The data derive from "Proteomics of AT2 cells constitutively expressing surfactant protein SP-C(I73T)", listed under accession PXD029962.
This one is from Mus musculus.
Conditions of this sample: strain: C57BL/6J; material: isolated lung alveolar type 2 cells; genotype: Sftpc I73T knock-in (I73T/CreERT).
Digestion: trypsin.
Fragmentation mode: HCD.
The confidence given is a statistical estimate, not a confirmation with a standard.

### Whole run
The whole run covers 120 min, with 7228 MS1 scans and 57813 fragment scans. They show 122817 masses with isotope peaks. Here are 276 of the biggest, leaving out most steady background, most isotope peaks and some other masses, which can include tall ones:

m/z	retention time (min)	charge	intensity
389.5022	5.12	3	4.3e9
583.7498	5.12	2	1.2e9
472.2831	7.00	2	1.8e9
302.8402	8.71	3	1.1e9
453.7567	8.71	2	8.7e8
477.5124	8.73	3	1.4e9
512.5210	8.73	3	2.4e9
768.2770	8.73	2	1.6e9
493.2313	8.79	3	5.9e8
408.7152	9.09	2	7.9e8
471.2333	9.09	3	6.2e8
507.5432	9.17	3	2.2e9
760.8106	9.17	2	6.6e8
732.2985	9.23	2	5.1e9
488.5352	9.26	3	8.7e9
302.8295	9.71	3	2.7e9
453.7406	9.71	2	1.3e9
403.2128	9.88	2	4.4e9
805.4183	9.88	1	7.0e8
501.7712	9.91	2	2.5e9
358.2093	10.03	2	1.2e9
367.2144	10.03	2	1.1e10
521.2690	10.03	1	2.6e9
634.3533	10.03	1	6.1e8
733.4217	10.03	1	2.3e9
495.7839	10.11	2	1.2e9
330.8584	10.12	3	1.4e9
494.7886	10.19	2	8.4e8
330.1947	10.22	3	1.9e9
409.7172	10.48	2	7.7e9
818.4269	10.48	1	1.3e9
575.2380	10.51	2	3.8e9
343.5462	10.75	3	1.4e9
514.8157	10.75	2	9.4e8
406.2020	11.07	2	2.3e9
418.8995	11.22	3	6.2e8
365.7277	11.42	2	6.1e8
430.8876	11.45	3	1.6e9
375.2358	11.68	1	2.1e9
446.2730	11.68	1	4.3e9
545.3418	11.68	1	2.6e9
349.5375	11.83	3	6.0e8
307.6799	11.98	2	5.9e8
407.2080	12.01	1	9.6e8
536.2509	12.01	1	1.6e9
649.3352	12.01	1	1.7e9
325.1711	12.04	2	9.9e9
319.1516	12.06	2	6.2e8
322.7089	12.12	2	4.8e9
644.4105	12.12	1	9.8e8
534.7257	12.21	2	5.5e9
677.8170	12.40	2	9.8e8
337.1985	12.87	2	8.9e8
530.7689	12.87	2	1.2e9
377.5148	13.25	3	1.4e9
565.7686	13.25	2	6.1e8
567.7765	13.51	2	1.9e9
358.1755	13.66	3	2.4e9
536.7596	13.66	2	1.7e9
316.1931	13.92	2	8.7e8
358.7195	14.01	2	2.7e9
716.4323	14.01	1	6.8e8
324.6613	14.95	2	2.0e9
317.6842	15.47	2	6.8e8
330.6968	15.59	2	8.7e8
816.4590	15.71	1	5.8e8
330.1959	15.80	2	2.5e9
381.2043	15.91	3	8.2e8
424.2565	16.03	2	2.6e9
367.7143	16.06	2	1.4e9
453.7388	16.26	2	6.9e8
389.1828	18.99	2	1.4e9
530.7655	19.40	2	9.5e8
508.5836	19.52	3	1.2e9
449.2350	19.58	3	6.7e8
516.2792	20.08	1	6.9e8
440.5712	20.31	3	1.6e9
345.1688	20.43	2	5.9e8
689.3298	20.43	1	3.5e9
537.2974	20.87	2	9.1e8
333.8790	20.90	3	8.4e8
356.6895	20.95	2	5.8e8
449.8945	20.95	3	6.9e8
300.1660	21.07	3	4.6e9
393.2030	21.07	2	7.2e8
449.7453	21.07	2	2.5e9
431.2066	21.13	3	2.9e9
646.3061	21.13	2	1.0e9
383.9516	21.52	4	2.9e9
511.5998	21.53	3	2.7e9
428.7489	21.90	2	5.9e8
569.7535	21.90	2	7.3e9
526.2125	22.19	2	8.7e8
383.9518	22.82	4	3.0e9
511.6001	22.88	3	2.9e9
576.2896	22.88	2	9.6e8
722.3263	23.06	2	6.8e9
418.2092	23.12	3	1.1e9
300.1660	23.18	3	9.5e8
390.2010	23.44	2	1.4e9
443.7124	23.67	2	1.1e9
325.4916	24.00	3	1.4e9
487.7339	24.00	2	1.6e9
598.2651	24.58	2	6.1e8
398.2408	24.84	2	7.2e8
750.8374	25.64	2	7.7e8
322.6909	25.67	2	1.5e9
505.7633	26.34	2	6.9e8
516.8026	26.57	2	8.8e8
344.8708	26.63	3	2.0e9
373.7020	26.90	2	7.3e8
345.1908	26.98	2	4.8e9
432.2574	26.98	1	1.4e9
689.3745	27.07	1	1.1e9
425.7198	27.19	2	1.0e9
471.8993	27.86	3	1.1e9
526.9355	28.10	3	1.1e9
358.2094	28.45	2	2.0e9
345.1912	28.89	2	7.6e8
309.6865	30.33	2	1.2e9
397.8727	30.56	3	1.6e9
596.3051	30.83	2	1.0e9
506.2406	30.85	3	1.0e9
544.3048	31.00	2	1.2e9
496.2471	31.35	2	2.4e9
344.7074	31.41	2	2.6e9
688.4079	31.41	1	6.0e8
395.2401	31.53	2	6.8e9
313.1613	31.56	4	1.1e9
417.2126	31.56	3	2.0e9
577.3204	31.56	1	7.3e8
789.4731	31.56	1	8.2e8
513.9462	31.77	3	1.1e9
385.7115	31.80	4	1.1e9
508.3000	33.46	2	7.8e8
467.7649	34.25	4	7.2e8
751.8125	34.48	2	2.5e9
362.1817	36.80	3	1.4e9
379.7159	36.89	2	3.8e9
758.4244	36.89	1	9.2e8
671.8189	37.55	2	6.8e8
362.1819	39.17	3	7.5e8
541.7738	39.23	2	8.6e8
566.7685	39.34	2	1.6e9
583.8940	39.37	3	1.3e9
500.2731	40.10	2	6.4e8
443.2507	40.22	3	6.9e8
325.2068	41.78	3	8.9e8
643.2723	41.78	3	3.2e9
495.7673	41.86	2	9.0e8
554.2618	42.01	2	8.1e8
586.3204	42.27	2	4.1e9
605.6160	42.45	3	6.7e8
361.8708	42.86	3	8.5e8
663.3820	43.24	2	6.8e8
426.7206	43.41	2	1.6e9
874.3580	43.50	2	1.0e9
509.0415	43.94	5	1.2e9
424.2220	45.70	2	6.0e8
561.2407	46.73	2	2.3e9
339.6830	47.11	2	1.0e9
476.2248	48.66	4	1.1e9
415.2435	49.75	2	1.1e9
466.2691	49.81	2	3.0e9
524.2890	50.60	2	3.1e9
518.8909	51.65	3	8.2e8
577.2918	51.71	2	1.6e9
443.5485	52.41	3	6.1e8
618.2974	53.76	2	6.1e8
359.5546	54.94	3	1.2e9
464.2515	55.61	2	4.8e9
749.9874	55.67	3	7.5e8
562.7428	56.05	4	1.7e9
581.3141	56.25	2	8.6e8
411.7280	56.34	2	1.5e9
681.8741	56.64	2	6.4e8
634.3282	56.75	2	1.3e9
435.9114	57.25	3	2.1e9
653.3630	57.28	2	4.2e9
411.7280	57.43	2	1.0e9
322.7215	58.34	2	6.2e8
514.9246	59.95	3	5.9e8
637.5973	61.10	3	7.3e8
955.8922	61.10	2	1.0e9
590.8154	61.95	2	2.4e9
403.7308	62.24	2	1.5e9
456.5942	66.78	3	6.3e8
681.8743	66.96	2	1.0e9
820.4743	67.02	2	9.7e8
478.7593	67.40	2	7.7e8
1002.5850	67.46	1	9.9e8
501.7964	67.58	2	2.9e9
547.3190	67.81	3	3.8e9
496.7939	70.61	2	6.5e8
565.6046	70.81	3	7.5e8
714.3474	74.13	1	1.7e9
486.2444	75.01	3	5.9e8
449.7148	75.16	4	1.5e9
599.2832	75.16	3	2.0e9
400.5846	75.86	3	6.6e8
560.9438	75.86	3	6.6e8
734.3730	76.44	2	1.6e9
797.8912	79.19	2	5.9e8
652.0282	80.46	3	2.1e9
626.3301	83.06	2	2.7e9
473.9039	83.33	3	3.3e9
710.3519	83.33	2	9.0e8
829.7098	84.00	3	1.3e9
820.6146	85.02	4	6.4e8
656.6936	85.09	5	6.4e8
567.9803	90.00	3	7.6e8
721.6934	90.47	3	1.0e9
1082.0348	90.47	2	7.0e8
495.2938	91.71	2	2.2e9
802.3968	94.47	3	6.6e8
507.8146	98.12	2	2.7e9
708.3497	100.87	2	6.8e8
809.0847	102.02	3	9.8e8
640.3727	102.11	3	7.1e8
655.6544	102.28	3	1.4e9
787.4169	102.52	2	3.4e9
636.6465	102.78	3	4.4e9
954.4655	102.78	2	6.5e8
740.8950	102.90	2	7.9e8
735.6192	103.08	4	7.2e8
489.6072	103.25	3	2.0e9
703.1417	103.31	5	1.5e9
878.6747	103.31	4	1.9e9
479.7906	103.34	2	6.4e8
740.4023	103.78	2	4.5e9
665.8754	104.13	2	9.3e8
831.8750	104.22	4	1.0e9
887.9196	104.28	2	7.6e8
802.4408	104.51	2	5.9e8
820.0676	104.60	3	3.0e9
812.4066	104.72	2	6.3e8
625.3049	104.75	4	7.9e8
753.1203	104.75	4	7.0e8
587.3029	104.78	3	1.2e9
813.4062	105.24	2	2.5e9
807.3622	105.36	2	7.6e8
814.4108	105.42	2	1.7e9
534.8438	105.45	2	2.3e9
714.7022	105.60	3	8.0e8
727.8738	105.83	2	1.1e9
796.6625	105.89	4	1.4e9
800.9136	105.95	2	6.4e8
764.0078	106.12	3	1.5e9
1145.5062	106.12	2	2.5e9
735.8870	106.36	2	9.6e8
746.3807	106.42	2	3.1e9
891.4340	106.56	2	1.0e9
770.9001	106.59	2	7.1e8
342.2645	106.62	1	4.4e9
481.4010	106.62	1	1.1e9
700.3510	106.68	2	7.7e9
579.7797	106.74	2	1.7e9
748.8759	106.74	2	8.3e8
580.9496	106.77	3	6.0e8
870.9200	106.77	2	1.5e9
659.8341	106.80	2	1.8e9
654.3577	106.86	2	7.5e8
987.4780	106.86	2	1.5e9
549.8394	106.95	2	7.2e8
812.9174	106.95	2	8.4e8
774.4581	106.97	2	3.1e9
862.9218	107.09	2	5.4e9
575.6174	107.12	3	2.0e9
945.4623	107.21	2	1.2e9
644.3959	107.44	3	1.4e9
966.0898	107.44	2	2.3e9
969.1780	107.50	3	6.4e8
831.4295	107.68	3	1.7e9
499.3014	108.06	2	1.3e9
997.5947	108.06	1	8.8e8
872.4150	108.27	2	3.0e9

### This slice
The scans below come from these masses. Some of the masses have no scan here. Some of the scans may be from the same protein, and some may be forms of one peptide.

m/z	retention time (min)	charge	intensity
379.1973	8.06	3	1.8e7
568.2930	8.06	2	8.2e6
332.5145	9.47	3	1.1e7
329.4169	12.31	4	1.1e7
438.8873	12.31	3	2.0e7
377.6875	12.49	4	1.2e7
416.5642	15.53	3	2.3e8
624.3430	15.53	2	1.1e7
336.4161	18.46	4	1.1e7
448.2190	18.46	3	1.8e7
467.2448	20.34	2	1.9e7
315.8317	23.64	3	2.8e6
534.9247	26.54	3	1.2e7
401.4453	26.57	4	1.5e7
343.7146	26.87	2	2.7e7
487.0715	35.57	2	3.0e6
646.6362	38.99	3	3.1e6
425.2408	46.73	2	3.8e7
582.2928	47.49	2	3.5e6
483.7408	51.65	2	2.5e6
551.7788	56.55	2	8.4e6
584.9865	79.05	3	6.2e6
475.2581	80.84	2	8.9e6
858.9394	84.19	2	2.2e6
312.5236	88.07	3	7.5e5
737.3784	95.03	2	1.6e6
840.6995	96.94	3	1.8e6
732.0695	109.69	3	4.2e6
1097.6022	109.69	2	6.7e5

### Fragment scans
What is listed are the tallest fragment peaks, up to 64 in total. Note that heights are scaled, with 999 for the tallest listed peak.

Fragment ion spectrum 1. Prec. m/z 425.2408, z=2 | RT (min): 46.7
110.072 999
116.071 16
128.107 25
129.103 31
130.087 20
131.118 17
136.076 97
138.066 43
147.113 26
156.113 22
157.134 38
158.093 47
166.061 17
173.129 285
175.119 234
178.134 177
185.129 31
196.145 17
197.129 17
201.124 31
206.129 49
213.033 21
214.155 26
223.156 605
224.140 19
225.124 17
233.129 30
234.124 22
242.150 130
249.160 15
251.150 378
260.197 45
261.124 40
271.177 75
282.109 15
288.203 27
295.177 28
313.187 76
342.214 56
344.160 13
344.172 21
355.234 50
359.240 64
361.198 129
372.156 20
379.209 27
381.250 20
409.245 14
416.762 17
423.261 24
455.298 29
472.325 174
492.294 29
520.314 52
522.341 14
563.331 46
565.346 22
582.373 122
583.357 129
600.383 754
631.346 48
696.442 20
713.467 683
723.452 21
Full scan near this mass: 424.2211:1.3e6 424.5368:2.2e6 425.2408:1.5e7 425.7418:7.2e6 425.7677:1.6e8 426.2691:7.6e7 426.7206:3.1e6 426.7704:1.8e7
Rank 1: SIEPYLK
Confidence: leaning
Alternative assignments: none close
Explained peaks: {"a2": 173.129, "immonium Y": 136.076, "y4": 520.314, "y5-H2O": 631.346, "y2": 260.197, "y1-H2O": 129.103, "b2": 201.124, "y1": 147.113, "y3": 423.261, "y1-NH3": 130.087}

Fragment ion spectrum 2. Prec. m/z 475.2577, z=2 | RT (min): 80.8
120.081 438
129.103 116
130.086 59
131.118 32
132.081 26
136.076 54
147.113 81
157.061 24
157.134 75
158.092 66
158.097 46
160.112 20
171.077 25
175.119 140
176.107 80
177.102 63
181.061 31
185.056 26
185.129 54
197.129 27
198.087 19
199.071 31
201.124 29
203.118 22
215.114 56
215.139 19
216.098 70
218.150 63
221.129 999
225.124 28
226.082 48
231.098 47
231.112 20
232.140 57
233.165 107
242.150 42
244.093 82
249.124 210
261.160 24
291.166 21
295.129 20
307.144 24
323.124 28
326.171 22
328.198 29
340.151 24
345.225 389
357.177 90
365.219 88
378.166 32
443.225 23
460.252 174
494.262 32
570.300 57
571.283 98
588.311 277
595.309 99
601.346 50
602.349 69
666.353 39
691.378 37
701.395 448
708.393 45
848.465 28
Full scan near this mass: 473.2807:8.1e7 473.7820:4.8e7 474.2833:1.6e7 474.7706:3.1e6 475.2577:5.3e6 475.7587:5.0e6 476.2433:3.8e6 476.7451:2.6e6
Rank 1: TFLQDLGR
Confidence: fairly confident
Alternative assignments: none close
Explained peaks: {"a2": 221.129, "y6": 701.395, "immonium F": 120.081, "y3": 345.225, "y5": 588.311, "b2": 249.124, "y4": 460.252, "y1": 175.119, "FL-CO internal": 233.165, "y5-NH3": 571.283, "LQD internal": 357.177, "QD internal": 244.093, "QD-CO internal": 216.098, "y1-NH3": 158.092, "y5-H2O": 570.300, "y2": 232.140, "y2-NH3": 215.114, "LQ internal": 242.150, "y3-NH3": 328.198, "y7": 848.465, "FL internal": 261.160, "y4-NH3": 443.225, "b2-H2O": 231.112}

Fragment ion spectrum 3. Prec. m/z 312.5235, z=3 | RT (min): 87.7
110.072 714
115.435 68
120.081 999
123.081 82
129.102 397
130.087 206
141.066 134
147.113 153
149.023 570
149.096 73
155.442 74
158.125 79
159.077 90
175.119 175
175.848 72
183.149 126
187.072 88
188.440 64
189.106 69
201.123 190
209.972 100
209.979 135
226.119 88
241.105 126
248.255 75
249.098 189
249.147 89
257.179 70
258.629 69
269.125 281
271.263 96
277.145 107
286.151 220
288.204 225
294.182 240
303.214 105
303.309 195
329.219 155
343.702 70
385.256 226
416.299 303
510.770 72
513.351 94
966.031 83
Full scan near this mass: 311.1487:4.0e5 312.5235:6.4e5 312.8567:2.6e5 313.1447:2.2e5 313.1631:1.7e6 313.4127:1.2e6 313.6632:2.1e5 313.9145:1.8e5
Rank 1: ERHPLRK
Confidence: confident
Alternative assignments: none close
Explained peaks: {"immonium H": 110.072, "y1-H2O": 129.102, "y3": 416.299, "b2-NH3": 269.125, "b2": 286.151, "y1-NH3": 130.087, "y1": 147.113, "y2": 303.214, "y4": 513.351, "y4(2+)": 257.179}

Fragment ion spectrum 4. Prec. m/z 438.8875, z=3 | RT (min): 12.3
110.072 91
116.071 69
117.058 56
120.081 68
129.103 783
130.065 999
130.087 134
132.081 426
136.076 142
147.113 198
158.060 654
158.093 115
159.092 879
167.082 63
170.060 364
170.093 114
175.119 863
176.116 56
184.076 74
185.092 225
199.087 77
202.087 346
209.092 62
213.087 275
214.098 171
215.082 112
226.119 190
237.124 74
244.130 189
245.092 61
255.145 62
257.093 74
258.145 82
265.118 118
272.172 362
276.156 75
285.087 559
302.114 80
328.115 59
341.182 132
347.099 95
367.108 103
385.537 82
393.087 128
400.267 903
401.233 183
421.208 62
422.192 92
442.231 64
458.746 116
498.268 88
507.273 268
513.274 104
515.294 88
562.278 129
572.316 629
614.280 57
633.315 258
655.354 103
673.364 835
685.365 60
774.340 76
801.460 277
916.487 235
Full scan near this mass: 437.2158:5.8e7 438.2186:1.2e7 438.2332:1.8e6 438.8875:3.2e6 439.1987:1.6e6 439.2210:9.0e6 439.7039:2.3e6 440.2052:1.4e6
Rank 1: WDPDKTGDKPR
Confidence: confident
Alternative assignments: none close
Explained peaks: {"y3": 400.267, "immonium W": 159.092, "y1": 175.119, "y6": 673.364, "y5": 572.316, "y2": 272.172, "y7": 801.460, "DP internal": 213.087, "y9(2+)": 507.273, "y8": 916.487, "DP-CO internal": 185.092, "DK internal": 244.130, "y7(2+)": 401.233, "PDK internal": 341.182, "y8(2+)": 458.746, "y1-NH3": 158.093, "y6-H2O": 655.354, "y4-NH3": 498.268, "y4": 515.294, "b2": 302.114, "PDKT internal": 442.231, "y2-NH3": 255.145, "DPD internal": 328.115, "PDKTGD internal": 614.280}

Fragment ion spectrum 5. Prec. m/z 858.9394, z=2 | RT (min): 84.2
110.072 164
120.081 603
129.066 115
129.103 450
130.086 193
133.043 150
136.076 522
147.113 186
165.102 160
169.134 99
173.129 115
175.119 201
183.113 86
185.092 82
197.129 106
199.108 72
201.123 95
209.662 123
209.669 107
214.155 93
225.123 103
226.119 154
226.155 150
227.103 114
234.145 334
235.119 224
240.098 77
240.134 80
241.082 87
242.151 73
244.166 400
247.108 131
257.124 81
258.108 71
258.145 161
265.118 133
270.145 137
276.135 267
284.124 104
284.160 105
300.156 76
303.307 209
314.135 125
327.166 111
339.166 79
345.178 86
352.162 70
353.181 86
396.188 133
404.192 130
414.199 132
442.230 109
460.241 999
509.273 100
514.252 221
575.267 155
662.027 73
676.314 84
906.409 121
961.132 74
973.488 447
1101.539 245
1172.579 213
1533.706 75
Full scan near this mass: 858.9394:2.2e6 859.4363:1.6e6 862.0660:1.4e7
Rank 1: SGLSSLAGAPSLTDPESK
Confidence: confident
Alternative assignments: none close
Explained peaks: {"y4": 460.241, "y1-H2O": 129.103, "y9": 973.488, "y2": 234.145, "y11": 1101.539, "y10-NH3(2+)": 514.252, "y12": 1172.579, "y1-NH3": 130.086, "y1": 147.113, "b3": 258.145, "y5": 575.267, "GAP internal": 226.119, "b5-H2O": 414.199, "TDP internal": 314.135, "b4-H2O": 327.166, "y4-H2O": 442.230, "b4": 345.178, "y6": 676.314, "b3-H2O": 240.134, "LAG internal": 242.151}

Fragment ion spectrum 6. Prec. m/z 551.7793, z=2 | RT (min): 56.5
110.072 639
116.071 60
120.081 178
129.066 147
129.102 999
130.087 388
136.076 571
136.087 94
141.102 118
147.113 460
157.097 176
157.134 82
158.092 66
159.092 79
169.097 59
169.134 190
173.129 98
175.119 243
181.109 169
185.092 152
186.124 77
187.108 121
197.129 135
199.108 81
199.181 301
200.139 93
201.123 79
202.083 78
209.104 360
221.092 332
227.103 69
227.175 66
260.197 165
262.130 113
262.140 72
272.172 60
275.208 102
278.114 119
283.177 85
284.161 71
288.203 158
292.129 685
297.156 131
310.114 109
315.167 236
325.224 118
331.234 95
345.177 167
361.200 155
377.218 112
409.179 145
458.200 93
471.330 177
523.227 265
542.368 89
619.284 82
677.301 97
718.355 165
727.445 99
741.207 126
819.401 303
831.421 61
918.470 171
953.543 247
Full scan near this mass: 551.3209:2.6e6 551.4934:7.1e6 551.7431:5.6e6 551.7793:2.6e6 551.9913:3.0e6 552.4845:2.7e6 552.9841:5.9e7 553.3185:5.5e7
Rank 1: SPVTVEEWR
Confidence: fairly confident
Alternative assignments: none close
Explained peaks: {"y6": 819.401, "y1": 175.119, "a2": 157.097, "y7": 918.470, "y5": 718.355, "y2": 361.200, "b2": 185.092, "y4": 619.284, "immonium W": 159.092, "b3": 284.161, "y1-NH3": 158.092}

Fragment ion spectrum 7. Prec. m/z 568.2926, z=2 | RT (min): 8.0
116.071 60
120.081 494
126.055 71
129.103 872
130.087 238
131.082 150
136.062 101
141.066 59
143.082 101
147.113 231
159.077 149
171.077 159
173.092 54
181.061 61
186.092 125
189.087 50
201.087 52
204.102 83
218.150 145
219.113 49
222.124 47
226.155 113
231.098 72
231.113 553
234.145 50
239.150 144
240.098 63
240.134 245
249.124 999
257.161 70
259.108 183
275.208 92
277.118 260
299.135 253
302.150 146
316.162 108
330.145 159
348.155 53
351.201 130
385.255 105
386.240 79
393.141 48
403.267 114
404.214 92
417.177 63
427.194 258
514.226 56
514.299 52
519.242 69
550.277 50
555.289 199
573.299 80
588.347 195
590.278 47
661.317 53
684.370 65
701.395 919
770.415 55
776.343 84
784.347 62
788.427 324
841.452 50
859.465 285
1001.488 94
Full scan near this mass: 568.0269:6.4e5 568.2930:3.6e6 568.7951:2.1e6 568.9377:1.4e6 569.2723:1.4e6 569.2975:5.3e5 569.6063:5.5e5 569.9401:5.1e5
Rank 1: EFASP(+15.99)GQQKK
Confidence: fairly confident
Alternative assignments: none close
Explained peaks: {"a2": 249.124, "y6": 701.395, "y1-H2O": 129.103, "immonium F": 120.081, "y7": 788.427, "y8": 859.465, "b2": 277.118, "P(+15.99)GQQ internal": 427.194, "P(+15.99)GQ internal": 299.135, "y1-NH3": 130.087, "y1": 147.113, "P(+15.99)GQQK internal": 555.289, "y5": 588.347, "b2-H2O": 259.108, "b3-H2O": 330.145, "P(+15.99)G internal": 171.077, "AS-CO internal": 131.082, "AS internal": 159.077, "y6(2+)": 351.201, "y3": 403.267, "y3-H2O": 385.255, "P(+15.99)G-CO internal": 143.082, "y2": 275.208, "y3-NH3": 386.240, "QK internal": 257.161, "y6-NH3": 684.370, "b4-H2O": 417.177, "AS-H2O internal": 141.066, "y7-H2O": 770.415, "SP(+15.99)-CO internal": 173.092, "b3": 348.155, "y4-NH3": 514.299, "SP(+15.99) internal": 201.087, "y8-H2O": 841.452, "FA internal": 219.113}

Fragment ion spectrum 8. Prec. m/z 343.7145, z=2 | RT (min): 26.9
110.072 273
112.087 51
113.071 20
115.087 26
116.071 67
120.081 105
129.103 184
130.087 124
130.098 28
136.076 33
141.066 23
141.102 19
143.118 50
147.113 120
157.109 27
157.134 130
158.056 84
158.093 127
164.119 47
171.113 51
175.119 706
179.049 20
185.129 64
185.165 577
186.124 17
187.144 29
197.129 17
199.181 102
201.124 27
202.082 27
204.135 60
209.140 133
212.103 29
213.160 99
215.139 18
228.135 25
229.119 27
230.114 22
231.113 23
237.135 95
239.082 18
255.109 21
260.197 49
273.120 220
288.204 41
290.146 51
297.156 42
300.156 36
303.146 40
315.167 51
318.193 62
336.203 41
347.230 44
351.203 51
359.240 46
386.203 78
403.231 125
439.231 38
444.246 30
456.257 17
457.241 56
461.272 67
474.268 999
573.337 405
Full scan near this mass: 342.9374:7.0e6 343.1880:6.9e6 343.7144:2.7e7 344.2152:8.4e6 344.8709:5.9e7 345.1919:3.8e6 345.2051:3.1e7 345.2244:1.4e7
Rank 1: KPGGSLK
Confidence: doubtful
Alternative assignments: GKPGSIK, doubtful; GLIQAGK, doubtful
Explained peaks (first sequence): {"y1-H2O": 129.103, "y1-NH3": 130.087, "y1": 147.113, "y5": 461.272, "y2": 260.197, "y3": 347.230, "y5-NH3": 444.246}

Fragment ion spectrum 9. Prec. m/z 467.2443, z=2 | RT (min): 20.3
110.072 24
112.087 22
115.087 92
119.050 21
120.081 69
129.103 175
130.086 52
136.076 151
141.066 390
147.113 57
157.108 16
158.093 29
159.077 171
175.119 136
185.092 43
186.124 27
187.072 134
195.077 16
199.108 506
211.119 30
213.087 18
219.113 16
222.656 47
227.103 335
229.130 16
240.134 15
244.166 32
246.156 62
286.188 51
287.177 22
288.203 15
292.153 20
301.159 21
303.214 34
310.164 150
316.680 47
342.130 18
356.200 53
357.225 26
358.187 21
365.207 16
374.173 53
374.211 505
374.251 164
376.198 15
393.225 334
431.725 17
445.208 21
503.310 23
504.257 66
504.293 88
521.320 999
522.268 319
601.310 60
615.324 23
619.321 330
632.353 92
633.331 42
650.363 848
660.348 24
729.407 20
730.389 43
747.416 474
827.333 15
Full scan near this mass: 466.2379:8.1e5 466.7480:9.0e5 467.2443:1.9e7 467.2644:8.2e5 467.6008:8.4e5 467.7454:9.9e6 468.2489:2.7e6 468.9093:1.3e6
Rank 1: ADPEFARK
Confidence: confident
Alternative assignments: none close
Explained peaks: {"y4": 521.320, "y5": 650.363, "PE-CO internal": 199.108, "y6(2+)": 374.211, "y6": 747.416, "PE internal": 227.103, "y1-H2O": 129.103, "a2": 159.077, "y3": 374.251, "b2": 187.072, "y5-H2O": 632.353, "y4-NH3": 504.293, "immonium F": 120.081, "EFAR internal": 504.257, "PEFAR internal": 601.310, "y1": 147.113, "PEF internal": 374.173, "y1-NH3": 130.086, "y2-NH3": 286.188, "y5-H2O(2+)": 316.680, "DP-CO internal": 185.092, "y6-NH3": 730.389, "y5-NH3": 633.331, "y2": 303.214, "y3-NH3": 357.225, "y4-H2O": 503.310, "immonium R-NH3": 112.087, "PEFA internal": 445.208, "y6-H2O": 729.407, "DPE internal": 342.130, "DP internal": 213.087, "y7(2+)": 431.725, "FA internal": 219.113, "y6-H2O(2+)": 365.207}

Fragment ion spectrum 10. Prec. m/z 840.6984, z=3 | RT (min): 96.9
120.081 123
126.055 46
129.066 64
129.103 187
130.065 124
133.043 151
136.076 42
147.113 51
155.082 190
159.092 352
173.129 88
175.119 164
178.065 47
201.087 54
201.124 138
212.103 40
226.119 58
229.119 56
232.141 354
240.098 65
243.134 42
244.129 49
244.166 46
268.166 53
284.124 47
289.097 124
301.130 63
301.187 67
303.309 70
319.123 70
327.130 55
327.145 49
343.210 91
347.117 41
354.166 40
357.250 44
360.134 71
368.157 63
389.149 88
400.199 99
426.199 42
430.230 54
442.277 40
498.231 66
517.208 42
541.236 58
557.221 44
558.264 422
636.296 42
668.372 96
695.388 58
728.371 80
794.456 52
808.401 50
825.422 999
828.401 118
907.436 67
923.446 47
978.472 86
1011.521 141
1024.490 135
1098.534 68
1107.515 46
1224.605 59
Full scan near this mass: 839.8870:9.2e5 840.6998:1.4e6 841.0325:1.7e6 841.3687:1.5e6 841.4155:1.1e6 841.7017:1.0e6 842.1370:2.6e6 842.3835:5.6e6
Rank 1: DLC(+57.02)QSEC(+57.02)AQC(+57.02)WASVPGIPNDGR
Confidence: fairly confident
Alternative assignments: none close
Explained peaks: {"y8": 825.422, "y5": 558.264, "y2": 232.141, "immonium W": 159.092, "PG internal": 155.082, "y1": 175.119, "immonium C(cam)": 133.043, "y10": 1011.521, "a2": 201.124, "C(+57.02)Q internal": 289.097, "b3": 389.149, "y7": 728.371, "C(+57.02)AQ internal": 360.134, "C(+57.02)W-CO internal": 319.123, "y5-NH3": 541.236, "b2": 229.119, "PND internal": 327.130, "PGI internal": 268.166, "y8-NH3": 808.401, "b4": 517.208, "C(+57.02)W internal": 347.117, "PN internal": 212.103}

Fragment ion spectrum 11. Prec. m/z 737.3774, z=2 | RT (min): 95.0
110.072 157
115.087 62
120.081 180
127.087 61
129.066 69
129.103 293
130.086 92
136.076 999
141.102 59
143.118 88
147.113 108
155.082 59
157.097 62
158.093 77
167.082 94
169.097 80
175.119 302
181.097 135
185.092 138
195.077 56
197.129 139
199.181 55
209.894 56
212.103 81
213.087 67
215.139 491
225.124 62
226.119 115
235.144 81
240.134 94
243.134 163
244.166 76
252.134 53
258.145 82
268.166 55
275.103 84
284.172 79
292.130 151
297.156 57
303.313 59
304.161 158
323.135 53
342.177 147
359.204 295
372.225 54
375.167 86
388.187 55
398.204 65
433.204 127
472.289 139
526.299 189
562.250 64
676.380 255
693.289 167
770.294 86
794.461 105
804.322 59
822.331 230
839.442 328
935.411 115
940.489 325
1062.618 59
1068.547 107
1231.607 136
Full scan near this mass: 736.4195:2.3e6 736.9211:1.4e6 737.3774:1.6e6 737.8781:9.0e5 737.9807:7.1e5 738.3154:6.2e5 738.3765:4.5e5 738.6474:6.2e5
Rank 1: EIYQTYGFLPSR
Confidence: confident
Alternative assignments: none close
Explained peaks: {"immonium Y": 136.076, "a2": 215.139, "y7": 839.442, "y8": 940.489, "y1": 175.119, "y3": 359.204, "y6": 676.380, "immonium F": 120.081, "b2": 243.134, "YQ internal": 292.130, "y3-NH3": 342.177, "y4": 472.289, "PS internal": 185.092, "y10": 1231.607, "y9": 1068.547, "PS-H2O internal": 167.082, "y1-NH3": 158.093, "PS-CO internal": 157.097, "b2-H2O": 225.124, "b3-H2O": 388.187}

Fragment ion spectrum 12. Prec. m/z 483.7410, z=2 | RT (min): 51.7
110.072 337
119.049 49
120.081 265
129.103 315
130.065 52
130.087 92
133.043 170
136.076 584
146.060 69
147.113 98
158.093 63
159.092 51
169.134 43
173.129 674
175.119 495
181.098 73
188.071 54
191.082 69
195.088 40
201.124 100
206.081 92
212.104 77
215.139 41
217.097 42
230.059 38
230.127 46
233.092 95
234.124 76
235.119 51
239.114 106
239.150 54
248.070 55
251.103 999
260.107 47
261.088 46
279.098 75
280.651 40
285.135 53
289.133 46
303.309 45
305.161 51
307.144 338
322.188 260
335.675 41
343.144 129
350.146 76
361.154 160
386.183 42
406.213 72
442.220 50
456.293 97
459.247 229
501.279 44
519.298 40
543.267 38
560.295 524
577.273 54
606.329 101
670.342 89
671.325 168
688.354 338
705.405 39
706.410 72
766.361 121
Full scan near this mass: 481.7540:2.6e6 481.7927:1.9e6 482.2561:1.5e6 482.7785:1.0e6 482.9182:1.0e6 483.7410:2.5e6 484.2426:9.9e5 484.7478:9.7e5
Rank 1: SLC(+57.02)SLVC(+57.02)K
Confidence: confident
Alternative assignments: none close
Explained peaks: {"a2": 173.129, "y2": 307.144, "y1-H2O": 129.103, "immonium C(cam)": 133.043, "b3": 361.154, "b3-H2O": 343.144, "y6": 766.361, "y5": 606.329, "b2": 201.124, "y1": 147.113, "y1-NH3": 130.087, "y3": 406.213, "y2-H2O": 289.133, "y4": 519.298}

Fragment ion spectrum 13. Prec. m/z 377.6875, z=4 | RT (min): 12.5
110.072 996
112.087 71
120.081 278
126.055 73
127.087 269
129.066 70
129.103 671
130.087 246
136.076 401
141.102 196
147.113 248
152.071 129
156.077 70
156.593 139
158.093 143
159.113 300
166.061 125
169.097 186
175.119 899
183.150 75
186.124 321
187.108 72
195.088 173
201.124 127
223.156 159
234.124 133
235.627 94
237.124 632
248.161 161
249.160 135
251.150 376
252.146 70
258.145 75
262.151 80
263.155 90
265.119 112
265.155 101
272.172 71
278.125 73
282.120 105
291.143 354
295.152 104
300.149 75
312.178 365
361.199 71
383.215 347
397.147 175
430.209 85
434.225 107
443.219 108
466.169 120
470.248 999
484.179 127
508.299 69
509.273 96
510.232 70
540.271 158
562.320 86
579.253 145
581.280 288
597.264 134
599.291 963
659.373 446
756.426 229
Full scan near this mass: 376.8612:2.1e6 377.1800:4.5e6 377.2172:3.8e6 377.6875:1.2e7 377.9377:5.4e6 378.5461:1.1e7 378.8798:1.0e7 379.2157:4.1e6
Rank 1: NVIHGSDSVESAHR
Confidence: fairly confident
Alternative assignments: none close
Explained peaks: {"y4": 470.248, "immonium H": 110.072, "y5": 599.291, "y1": 175.119, "IH internal": 251.150, "y2": 312.178, "y5-H2O(2+)": 291.143, "y3": 383.215, "a2": 186.124, "SV-CO internal": 159.113, "y5-H2O": 581.280, "SV-H2O internal": 169.097, "HGSD internal": 397.147, "HG internal": 195.088, "IH-CO internal": 223.156, "y1-NH3": 158.093, "y2(2+)": 156.593, "HGS internal": 282.120, "y2-NH3": 295.152, "y4(2+)": 235.627, "y5(2+)": 300.149, "SV internal": 187.108, "immonium R-NH3": 112.087}

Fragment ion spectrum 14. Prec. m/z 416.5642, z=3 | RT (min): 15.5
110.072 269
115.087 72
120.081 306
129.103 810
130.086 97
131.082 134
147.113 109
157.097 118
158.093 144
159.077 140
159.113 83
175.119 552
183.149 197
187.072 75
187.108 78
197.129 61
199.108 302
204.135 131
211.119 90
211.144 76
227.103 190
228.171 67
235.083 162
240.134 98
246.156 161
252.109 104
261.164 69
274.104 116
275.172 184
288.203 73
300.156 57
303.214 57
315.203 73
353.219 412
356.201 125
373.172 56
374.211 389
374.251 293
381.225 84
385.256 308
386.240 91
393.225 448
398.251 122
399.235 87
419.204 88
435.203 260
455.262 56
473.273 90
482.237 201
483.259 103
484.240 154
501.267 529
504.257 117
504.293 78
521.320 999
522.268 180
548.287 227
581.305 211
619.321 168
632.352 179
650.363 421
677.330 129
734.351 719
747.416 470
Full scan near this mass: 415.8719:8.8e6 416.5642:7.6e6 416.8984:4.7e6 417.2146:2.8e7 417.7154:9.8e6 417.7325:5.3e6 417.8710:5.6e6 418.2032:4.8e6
Against scan 9, the neutral mass is about 314.20 Da heavier. Shared peaks include that scan's y1, y2, y3, y4, y5, y6 and y6(2+). Shifted by that mass: that scan's b2 to 501.267 (b5 here).
Rank 1: KVSADPEFARK
Confidence: confident
Alternative assignments: none close
Explained peaks: {"y4": 521.320, "y1-H2O": 129.103, "b5": 501.267, "y6": 747.416, "y5": 650.363, "y6(2+)": 374.211, "immonium F": 120.081, "y3": 374.251, "y5-H2O": 632.352, "b5-NH3": 484.240, "EFAR internal": 504.257, "SAD internal": 274.104, "y1": 147.113, "b5-H2O": 483.259, "y1-NH3": 130.086, "b4": 386.240, "a5": 473.273, "y4-NH3": 504.293, "b2-NH3": 211.144, "b3": 315.203, "y4(2+)": 261.164, "b2": 228.171, "y2": 303.214, "VSAD internal": 373.172}

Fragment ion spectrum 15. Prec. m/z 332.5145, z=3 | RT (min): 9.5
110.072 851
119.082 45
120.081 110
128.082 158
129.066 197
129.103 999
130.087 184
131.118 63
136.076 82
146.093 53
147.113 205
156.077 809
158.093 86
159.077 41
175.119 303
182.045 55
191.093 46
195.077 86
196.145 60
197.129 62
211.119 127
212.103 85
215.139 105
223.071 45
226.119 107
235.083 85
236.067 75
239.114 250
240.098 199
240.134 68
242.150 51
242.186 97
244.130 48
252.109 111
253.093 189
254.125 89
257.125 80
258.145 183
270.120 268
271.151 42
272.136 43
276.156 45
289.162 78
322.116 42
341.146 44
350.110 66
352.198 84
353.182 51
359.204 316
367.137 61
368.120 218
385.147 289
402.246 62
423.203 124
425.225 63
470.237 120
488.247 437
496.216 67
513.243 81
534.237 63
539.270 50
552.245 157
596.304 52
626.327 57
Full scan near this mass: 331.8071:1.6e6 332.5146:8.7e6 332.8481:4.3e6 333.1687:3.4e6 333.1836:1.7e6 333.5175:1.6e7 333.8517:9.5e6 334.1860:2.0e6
Rank 1: IQQLKN(+0.98)NH
Confidence: fairly confident
Alternative assignments: none close
Explained peaks: {"immonium H": 110.072, "y1": 156.077, "y3": 385.147, "y2": 270.120, "y3-NH3": 368.120, "y2-NH3": 253.093, "y2-H2O": 252.109, "b3-H2O": 352.198, "y4": 513.243, "y4(2+)": 257.125, "y4-NH3": 496.216, "y3-H2O": 367.137, "y5": 626.327, "b2": 242.150, "b3-NH3": 353.182}

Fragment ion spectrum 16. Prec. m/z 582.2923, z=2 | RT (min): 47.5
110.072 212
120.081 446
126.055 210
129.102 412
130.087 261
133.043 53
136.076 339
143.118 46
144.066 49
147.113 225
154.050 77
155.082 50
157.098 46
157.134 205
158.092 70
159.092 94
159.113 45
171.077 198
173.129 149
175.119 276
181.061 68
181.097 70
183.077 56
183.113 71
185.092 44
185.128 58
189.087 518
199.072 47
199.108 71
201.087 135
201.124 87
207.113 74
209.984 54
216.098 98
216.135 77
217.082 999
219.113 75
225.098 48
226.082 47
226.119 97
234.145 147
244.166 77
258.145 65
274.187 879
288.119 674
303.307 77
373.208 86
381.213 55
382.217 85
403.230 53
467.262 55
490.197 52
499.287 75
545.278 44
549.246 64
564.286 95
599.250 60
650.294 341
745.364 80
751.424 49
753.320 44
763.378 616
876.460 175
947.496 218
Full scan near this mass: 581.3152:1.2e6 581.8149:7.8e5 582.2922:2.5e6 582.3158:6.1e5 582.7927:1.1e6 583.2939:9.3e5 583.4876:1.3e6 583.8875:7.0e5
Rank 1: SEAILTC(+57.02)DVR
Confidence: confident
Alternative assignments: none close
Explained peaks: {"b2": 217.082, "y2": 274.187, "b3": 288.119, "y6": 763.378, "a2": 189.087, "y5": 650.294, "y1": 175.119, "y8": 947.496, "AI-CO internal": 157.134, "y7": 876.460, "EA internal": 201.087, "y6-H2O": 745.364, "y1-NH3": 158.092, "y4": 549.246, "AI internal": 185.128, "EA-H2O internal": 183.077, "immonium C(cam)": 133.043, "LTC(+57.02)D internal": 490.197, "b2-H2O": 199.072}

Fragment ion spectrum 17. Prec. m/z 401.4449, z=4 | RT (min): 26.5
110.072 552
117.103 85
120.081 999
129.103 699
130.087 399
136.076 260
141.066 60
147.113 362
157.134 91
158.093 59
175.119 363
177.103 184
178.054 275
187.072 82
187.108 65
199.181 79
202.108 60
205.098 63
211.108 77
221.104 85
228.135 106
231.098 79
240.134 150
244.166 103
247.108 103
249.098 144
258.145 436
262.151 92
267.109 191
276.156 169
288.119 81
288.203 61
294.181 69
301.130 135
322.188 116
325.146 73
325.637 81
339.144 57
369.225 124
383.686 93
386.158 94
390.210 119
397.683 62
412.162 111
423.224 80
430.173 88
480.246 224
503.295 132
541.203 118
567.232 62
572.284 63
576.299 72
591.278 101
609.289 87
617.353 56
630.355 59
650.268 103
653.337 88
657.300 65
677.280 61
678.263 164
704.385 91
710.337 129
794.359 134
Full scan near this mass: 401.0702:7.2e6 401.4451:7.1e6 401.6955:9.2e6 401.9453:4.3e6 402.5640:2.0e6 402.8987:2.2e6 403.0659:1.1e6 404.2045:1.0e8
Rank 1: VQYHEHVTEGFEK
Confidence: confident
Alternative assignments: none close
Explained peaks: {"immonium F": 120.081, "y1-H2O": 129.103, "immonium H": 110.072, "y2-H2O": 258.145, "y1-NH3": 130.087, "y1": 147.113, "immonium Y": 136.076, "y4": 480.246, "HE internal": 267.109, "GF-CO internal": 177.103, "y2": 276.156, "HE-H2O internal": 249.098, "YH internal": 301.130, "b6": 794.359, "y6": 710.337, "YHE-H2O internal": 412.162, "b2": 228.135, "y5-H2O": 591.278, "YHE internal": 430.173, "y5": 609.289, "EG internal": 187.072, "TEG internal": 288.119, "y3": 423.224, "TE internal": 231.098, "b2-NH3": 211.108, "b5": 657.300, "GF internal": 205.098, "b6(2+)": 397.683, "YHEH internal": 567.232}

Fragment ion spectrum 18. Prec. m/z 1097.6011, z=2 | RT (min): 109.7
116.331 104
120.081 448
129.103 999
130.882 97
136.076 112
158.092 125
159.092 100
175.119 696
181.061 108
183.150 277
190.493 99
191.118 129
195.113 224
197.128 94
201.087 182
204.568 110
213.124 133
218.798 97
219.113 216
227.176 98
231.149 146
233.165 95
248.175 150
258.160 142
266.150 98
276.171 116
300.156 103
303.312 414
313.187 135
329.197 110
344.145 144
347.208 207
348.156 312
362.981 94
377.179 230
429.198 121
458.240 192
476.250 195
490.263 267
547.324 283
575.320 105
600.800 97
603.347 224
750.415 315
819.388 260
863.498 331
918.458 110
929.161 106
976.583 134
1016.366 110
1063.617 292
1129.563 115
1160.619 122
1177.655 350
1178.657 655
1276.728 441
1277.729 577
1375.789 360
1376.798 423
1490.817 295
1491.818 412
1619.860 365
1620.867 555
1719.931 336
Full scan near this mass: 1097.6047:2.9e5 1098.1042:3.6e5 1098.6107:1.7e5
Rank 1: KFAEVEDVVNSILFLLSDR
Confidence: fairly confident
Alternative assignments: none close
Explained peaks: {"y1": 175.119, "y11 13C": 1277.729, "y14 13C": 1620.867, "immonium F": 120.081, "y11": 1276.728, "y12 13C": 1376.798, "y13 13C": 1491.818, "y14": 1619.860, "y12": 1375.789, "y10": 1177.655, "y7": 863.498, "y6": 750.415, "FAE internal": 348.156, "y13": 1490.817, "y9": 1063.617, "a5": 547.324, "y4": 490.263, "b7": 819.388, "y3": 377.179, "y5": 603.347, "FA internal": 219.113, "b3": 347.208, "b4": 476.250, "b4-H2O": 458.240, "AE internal": 201.087, "a2": 248.175, "VED internal": 344.145, "b2-H2O": 258.160, "VVN internal": 313.187, "y8": 976.583, "FA-CO internal": 191.118, "y1-NH3": 158.092, "AEVE internal": 429.198, "b2": 276.171, "b3-H2O": 329.197, "b8": 918.458, "b5": 575.320, "AEV internal": 300.156, "IL internal": 227.176, "b11-H2O(2+)": 600.800}

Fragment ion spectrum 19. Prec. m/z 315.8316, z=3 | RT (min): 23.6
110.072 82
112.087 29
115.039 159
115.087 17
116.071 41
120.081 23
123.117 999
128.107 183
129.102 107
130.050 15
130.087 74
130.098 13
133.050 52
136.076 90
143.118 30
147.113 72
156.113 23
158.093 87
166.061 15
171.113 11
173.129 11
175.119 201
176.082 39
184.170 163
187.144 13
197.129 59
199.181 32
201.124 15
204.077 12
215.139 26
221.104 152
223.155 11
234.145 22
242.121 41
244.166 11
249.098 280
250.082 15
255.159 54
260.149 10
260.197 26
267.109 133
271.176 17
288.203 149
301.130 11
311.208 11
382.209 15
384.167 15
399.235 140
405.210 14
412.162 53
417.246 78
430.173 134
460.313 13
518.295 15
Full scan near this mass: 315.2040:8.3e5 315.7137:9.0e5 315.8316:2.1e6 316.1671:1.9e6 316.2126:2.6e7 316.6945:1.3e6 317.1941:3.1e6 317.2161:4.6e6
Rank 1: EHYVELR
Confidence: fairly confident
Alternative assignments: none close
Explained peaks: {"b2-H2O": 249.098, "y1": 175.119, "y2": 288.203, "y3-H2O": 399.235, "b3": 430.173, "b2": 267.109, "immonium Y": 136.076, "y1-NH3": 158.093, "immonium H": 110.072, "y3": 417.246, "b3-H2O": 412.162, "immonium R-NH3": 112.087, "y2-NH3": 271.176}

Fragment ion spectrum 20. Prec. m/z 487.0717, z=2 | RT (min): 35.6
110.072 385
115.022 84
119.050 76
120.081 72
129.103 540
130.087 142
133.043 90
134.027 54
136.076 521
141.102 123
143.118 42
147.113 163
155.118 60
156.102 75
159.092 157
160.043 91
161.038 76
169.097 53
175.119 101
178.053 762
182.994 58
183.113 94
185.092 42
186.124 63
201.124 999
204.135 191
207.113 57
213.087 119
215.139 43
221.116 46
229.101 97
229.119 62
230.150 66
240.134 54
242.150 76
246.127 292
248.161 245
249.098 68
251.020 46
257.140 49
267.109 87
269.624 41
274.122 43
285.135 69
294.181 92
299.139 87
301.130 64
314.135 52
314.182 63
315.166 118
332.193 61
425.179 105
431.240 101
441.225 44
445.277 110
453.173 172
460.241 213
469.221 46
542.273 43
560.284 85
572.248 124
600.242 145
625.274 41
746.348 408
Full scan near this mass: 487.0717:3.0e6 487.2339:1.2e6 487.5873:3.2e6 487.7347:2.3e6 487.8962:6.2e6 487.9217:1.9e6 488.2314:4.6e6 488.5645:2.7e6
Rank 1: unassigned

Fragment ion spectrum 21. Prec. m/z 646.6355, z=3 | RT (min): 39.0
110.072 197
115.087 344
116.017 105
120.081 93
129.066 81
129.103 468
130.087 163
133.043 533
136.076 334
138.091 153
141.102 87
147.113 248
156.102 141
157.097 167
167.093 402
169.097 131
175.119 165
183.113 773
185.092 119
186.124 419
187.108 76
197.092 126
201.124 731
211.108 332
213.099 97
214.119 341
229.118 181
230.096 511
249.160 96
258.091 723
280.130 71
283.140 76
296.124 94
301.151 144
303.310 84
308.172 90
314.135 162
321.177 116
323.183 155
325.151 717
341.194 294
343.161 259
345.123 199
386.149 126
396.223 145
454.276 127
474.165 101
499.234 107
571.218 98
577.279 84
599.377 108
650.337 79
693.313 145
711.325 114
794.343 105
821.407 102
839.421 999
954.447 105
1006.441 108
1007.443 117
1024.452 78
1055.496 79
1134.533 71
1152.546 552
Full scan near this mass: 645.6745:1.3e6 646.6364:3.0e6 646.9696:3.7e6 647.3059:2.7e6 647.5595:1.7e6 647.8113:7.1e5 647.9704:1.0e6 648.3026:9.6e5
Rank 1: EVNVSPC(+57.02)PTDPC(+57.02)QLH(+57.02)K
Confidence: fairly confident
Alternative assignments: none close
Explained peaks: {"y6": 839.421, "a2": 201.124, "b3-H2O": 325.151, "y9": 1152.546, "immonium C(cam)": 133.043, "y1-H2O": 129.103, "b2-H2O": 211.108, "y2": 341.194, "b3": 343.161, "y1": 147.113, "SPC(+57.02) internal": 345.123, "immonium H": 110.072, "b2": 229.118, "y1-NH3": 130.087, "PTD internal": 314.135, "y2-H2O": 323.183, "PC(+57.02)QLH(+57.02) internal": 693.313, "NVS internal": 301.151, "y3": 454.276, "PC(+57.02)Q internal": 386.149, "PC(+57.02)QL internal": 499.234, "y7": 954.447, "C(+57.02)PTD internal": 474.165, "PC(+57.02)PTD internal": 571.218, "PTD-H2O internal": 296.124, "y8": 1055.496, "NVS-H2O internal": 283.140, "y9-H2O": 1134.533}

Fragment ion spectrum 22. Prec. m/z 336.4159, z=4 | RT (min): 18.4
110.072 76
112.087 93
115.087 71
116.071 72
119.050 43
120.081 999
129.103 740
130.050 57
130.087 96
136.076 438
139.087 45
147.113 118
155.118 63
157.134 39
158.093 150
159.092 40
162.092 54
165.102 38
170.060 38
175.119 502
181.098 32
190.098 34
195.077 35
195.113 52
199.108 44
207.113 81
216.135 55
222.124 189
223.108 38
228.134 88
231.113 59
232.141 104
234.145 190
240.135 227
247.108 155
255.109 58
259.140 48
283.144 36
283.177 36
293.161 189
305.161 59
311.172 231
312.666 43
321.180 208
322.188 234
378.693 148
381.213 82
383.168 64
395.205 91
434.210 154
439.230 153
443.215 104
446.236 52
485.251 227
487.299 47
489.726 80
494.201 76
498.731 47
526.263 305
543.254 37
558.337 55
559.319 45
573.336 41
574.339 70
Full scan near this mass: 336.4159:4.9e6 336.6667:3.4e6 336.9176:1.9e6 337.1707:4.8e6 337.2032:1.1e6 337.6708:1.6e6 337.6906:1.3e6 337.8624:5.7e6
Rank 1: EKAEEDRYFR
Confidence: confident
Alternative assignments: none close
Explained peaks: {"immonium F": 120.081, "y1": 175.119, "immonium Y": 136.076, "y2": 322.188, "b3-H2O": 311.172, "b2-H2O": 240.135, "y3": 485.251, "y4(2+)": 321.180, "y6-H2O(2+)": 434.210, "y1-NH3": 158.093, "y5(2+)": 378.693, "y6(2+)": 443.215, "immonium R-NH3": 112.087, "y2-NH3": 305.161, "y7-H2O(2+)": 498.731, "y4-NH3(2+)": 312.666, "y8(2+)": 543.254}

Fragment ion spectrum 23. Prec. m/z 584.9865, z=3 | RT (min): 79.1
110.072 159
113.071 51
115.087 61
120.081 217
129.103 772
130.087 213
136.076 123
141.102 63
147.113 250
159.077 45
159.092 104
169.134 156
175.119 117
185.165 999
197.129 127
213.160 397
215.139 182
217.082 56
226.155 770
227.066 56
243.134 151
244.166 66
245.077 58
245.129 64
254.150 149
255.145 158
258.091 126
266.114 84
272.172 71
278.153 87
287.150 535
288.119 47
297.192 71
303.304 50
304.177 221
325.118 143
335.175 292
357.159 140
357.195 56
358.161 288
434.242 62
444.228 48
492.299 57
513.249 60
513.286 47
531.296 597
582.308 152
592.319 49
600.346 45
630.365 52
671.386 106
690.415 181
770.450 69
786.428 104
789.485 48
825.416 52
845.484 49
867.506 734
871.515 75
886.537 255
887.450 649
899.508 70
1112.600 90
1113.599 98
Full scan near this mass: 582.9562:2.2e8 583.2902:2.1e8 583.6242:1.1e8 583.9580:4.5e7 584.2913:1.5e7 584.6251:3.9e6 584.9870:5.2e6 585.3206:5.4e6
Rank 1: LVIEDAPKPC(+57.02)VPVGMK
Confidence: confident
Alternative assignments: none close
Explained peaks: {"a2": 185.165, "y1-H2O": 129.103, "y8": 887.450, "y5": 531.296, "b2": 213.160, "y3": 335.175, "IED internal": 358.161, "y1": 147.113, "y1-NH3": 130.087, "PKPC(+57.02)V internal": 582.308, "PVG internal": 254.150, "PC(+57.02)V internal": 357.159, "y10 13C": 1113.599, "y10": 1112.600, "y2": 278.153, "APK internal": 297.192, "y4": 434.242, "y6": 630.365, "y11(2+)": 592.319, "y8(2+)": 444.228}

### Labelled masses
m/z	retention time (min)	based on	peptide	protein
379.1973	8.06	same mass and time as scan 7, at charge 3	EFASP(+15.99)GQQKK	Tmem109
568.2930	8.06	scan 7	EFASP(+15.99)GQQKK	Tmem109
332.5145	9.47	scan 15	IQQLKN(+0.98)NH	Atp5if1
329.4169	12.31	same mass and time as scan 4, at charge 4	WDPDKTGDKPR	Sdhb
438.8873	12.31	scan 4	WDPDKTGDKPR	Sdhb
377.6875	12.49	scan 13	NVIHGSDSVESAHR	Nme3
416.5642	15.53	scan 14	KVSADPEFARK	Cbr2
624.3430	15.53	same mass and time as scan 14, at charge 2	KVSADPEFARK	Cbr2
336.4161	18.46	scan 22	EKAEEDRYFR	Atp5if1
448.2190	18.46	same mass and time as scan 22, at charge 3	EKAEEDRYFR	Atp5if1
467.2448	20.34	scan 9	ADPEFARK	Cbr2
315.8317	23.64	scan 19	EHYVELR	Nme3
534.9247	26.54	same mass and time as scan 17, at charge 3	VQYHEHVTEGFEK	a variant or close relative of Ptgr1
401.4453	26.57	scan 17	VQYHEHVTEGFEK	a variant or close relative of Ptgr1
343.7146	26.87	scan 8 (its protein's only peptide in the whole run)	KPGGSLK (only a guess)	Ig heavy chain V region 345 (P18526), if the peptide is right (rests on one peptide)
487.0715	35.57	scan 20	unknown	-
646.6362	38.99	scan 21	EVNVSPC(+57.02)PTDPC(+57.02)QLH(+57.02)K	Npc2
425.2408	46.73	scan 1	SIEPYLK (uncertain)	Sdhb, if the peptide is right
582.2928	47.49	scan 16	SEAILTC(+57.02)DVR	Nectin2
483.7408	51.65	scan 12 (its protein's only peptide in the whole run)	SLC(+57.02)SLVC(+57.02)K	Fggy (rests on one peptide)
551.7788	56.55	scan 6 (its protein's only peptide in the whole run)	SPVTVEEWR	Cep89 (rests on one peptide)
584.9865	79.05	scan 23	LVIEDAPKPC(+57.02)VPVGMK	Ank3
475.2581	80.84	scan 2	TFLQDLGR	Ei24
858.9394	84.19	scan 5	SGLSSLAGAPSLTDPESK	Cep43
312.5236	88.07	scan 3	ERHPLRK	Cbr2
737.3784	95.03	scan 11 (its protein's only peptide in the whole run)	EIYQTYGFLPSR	Hspa13 (rests on one peptide)
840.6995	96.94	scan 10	DLC(+57.02)QSEC(+57.02)AQC(+57.02)WASVPGIPNDGR	Ank3
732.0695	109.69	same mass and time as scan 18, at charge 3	KFAEVEDVVNSILFLLSDR	Cbr2
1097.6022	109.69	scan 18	KFAEVEDVVNSILFLLSDR	Cbr2

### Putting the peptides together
- Scans 3, 9, 14 and 18: 4 peptides of Carbonyl reductase [NADPH] 2 (Cbr2, P08074). These scans cover residues 189-199 and 202-226 of its 244 residues.
- Scans 10 and 23: 2 peptides of Ankyrin-3 (Ank3, G5E8K5). These scans cover residues 1686-1707 and 1898-1913 of its 1961 residues.
- Scans 13 and 19: 2 peptides of Nucleoside diphosphate kinase 3 (Nme3, Q9WV85). These scans cover residues 67-73 and 132-145 of its 169 residues.
- Scans 15 and 22: 2 peptides of ATPase inhibitor, mitochondrial (Atp5if1, O35143). These scans cover residues 51-60 and 99-106 of its 106 residues.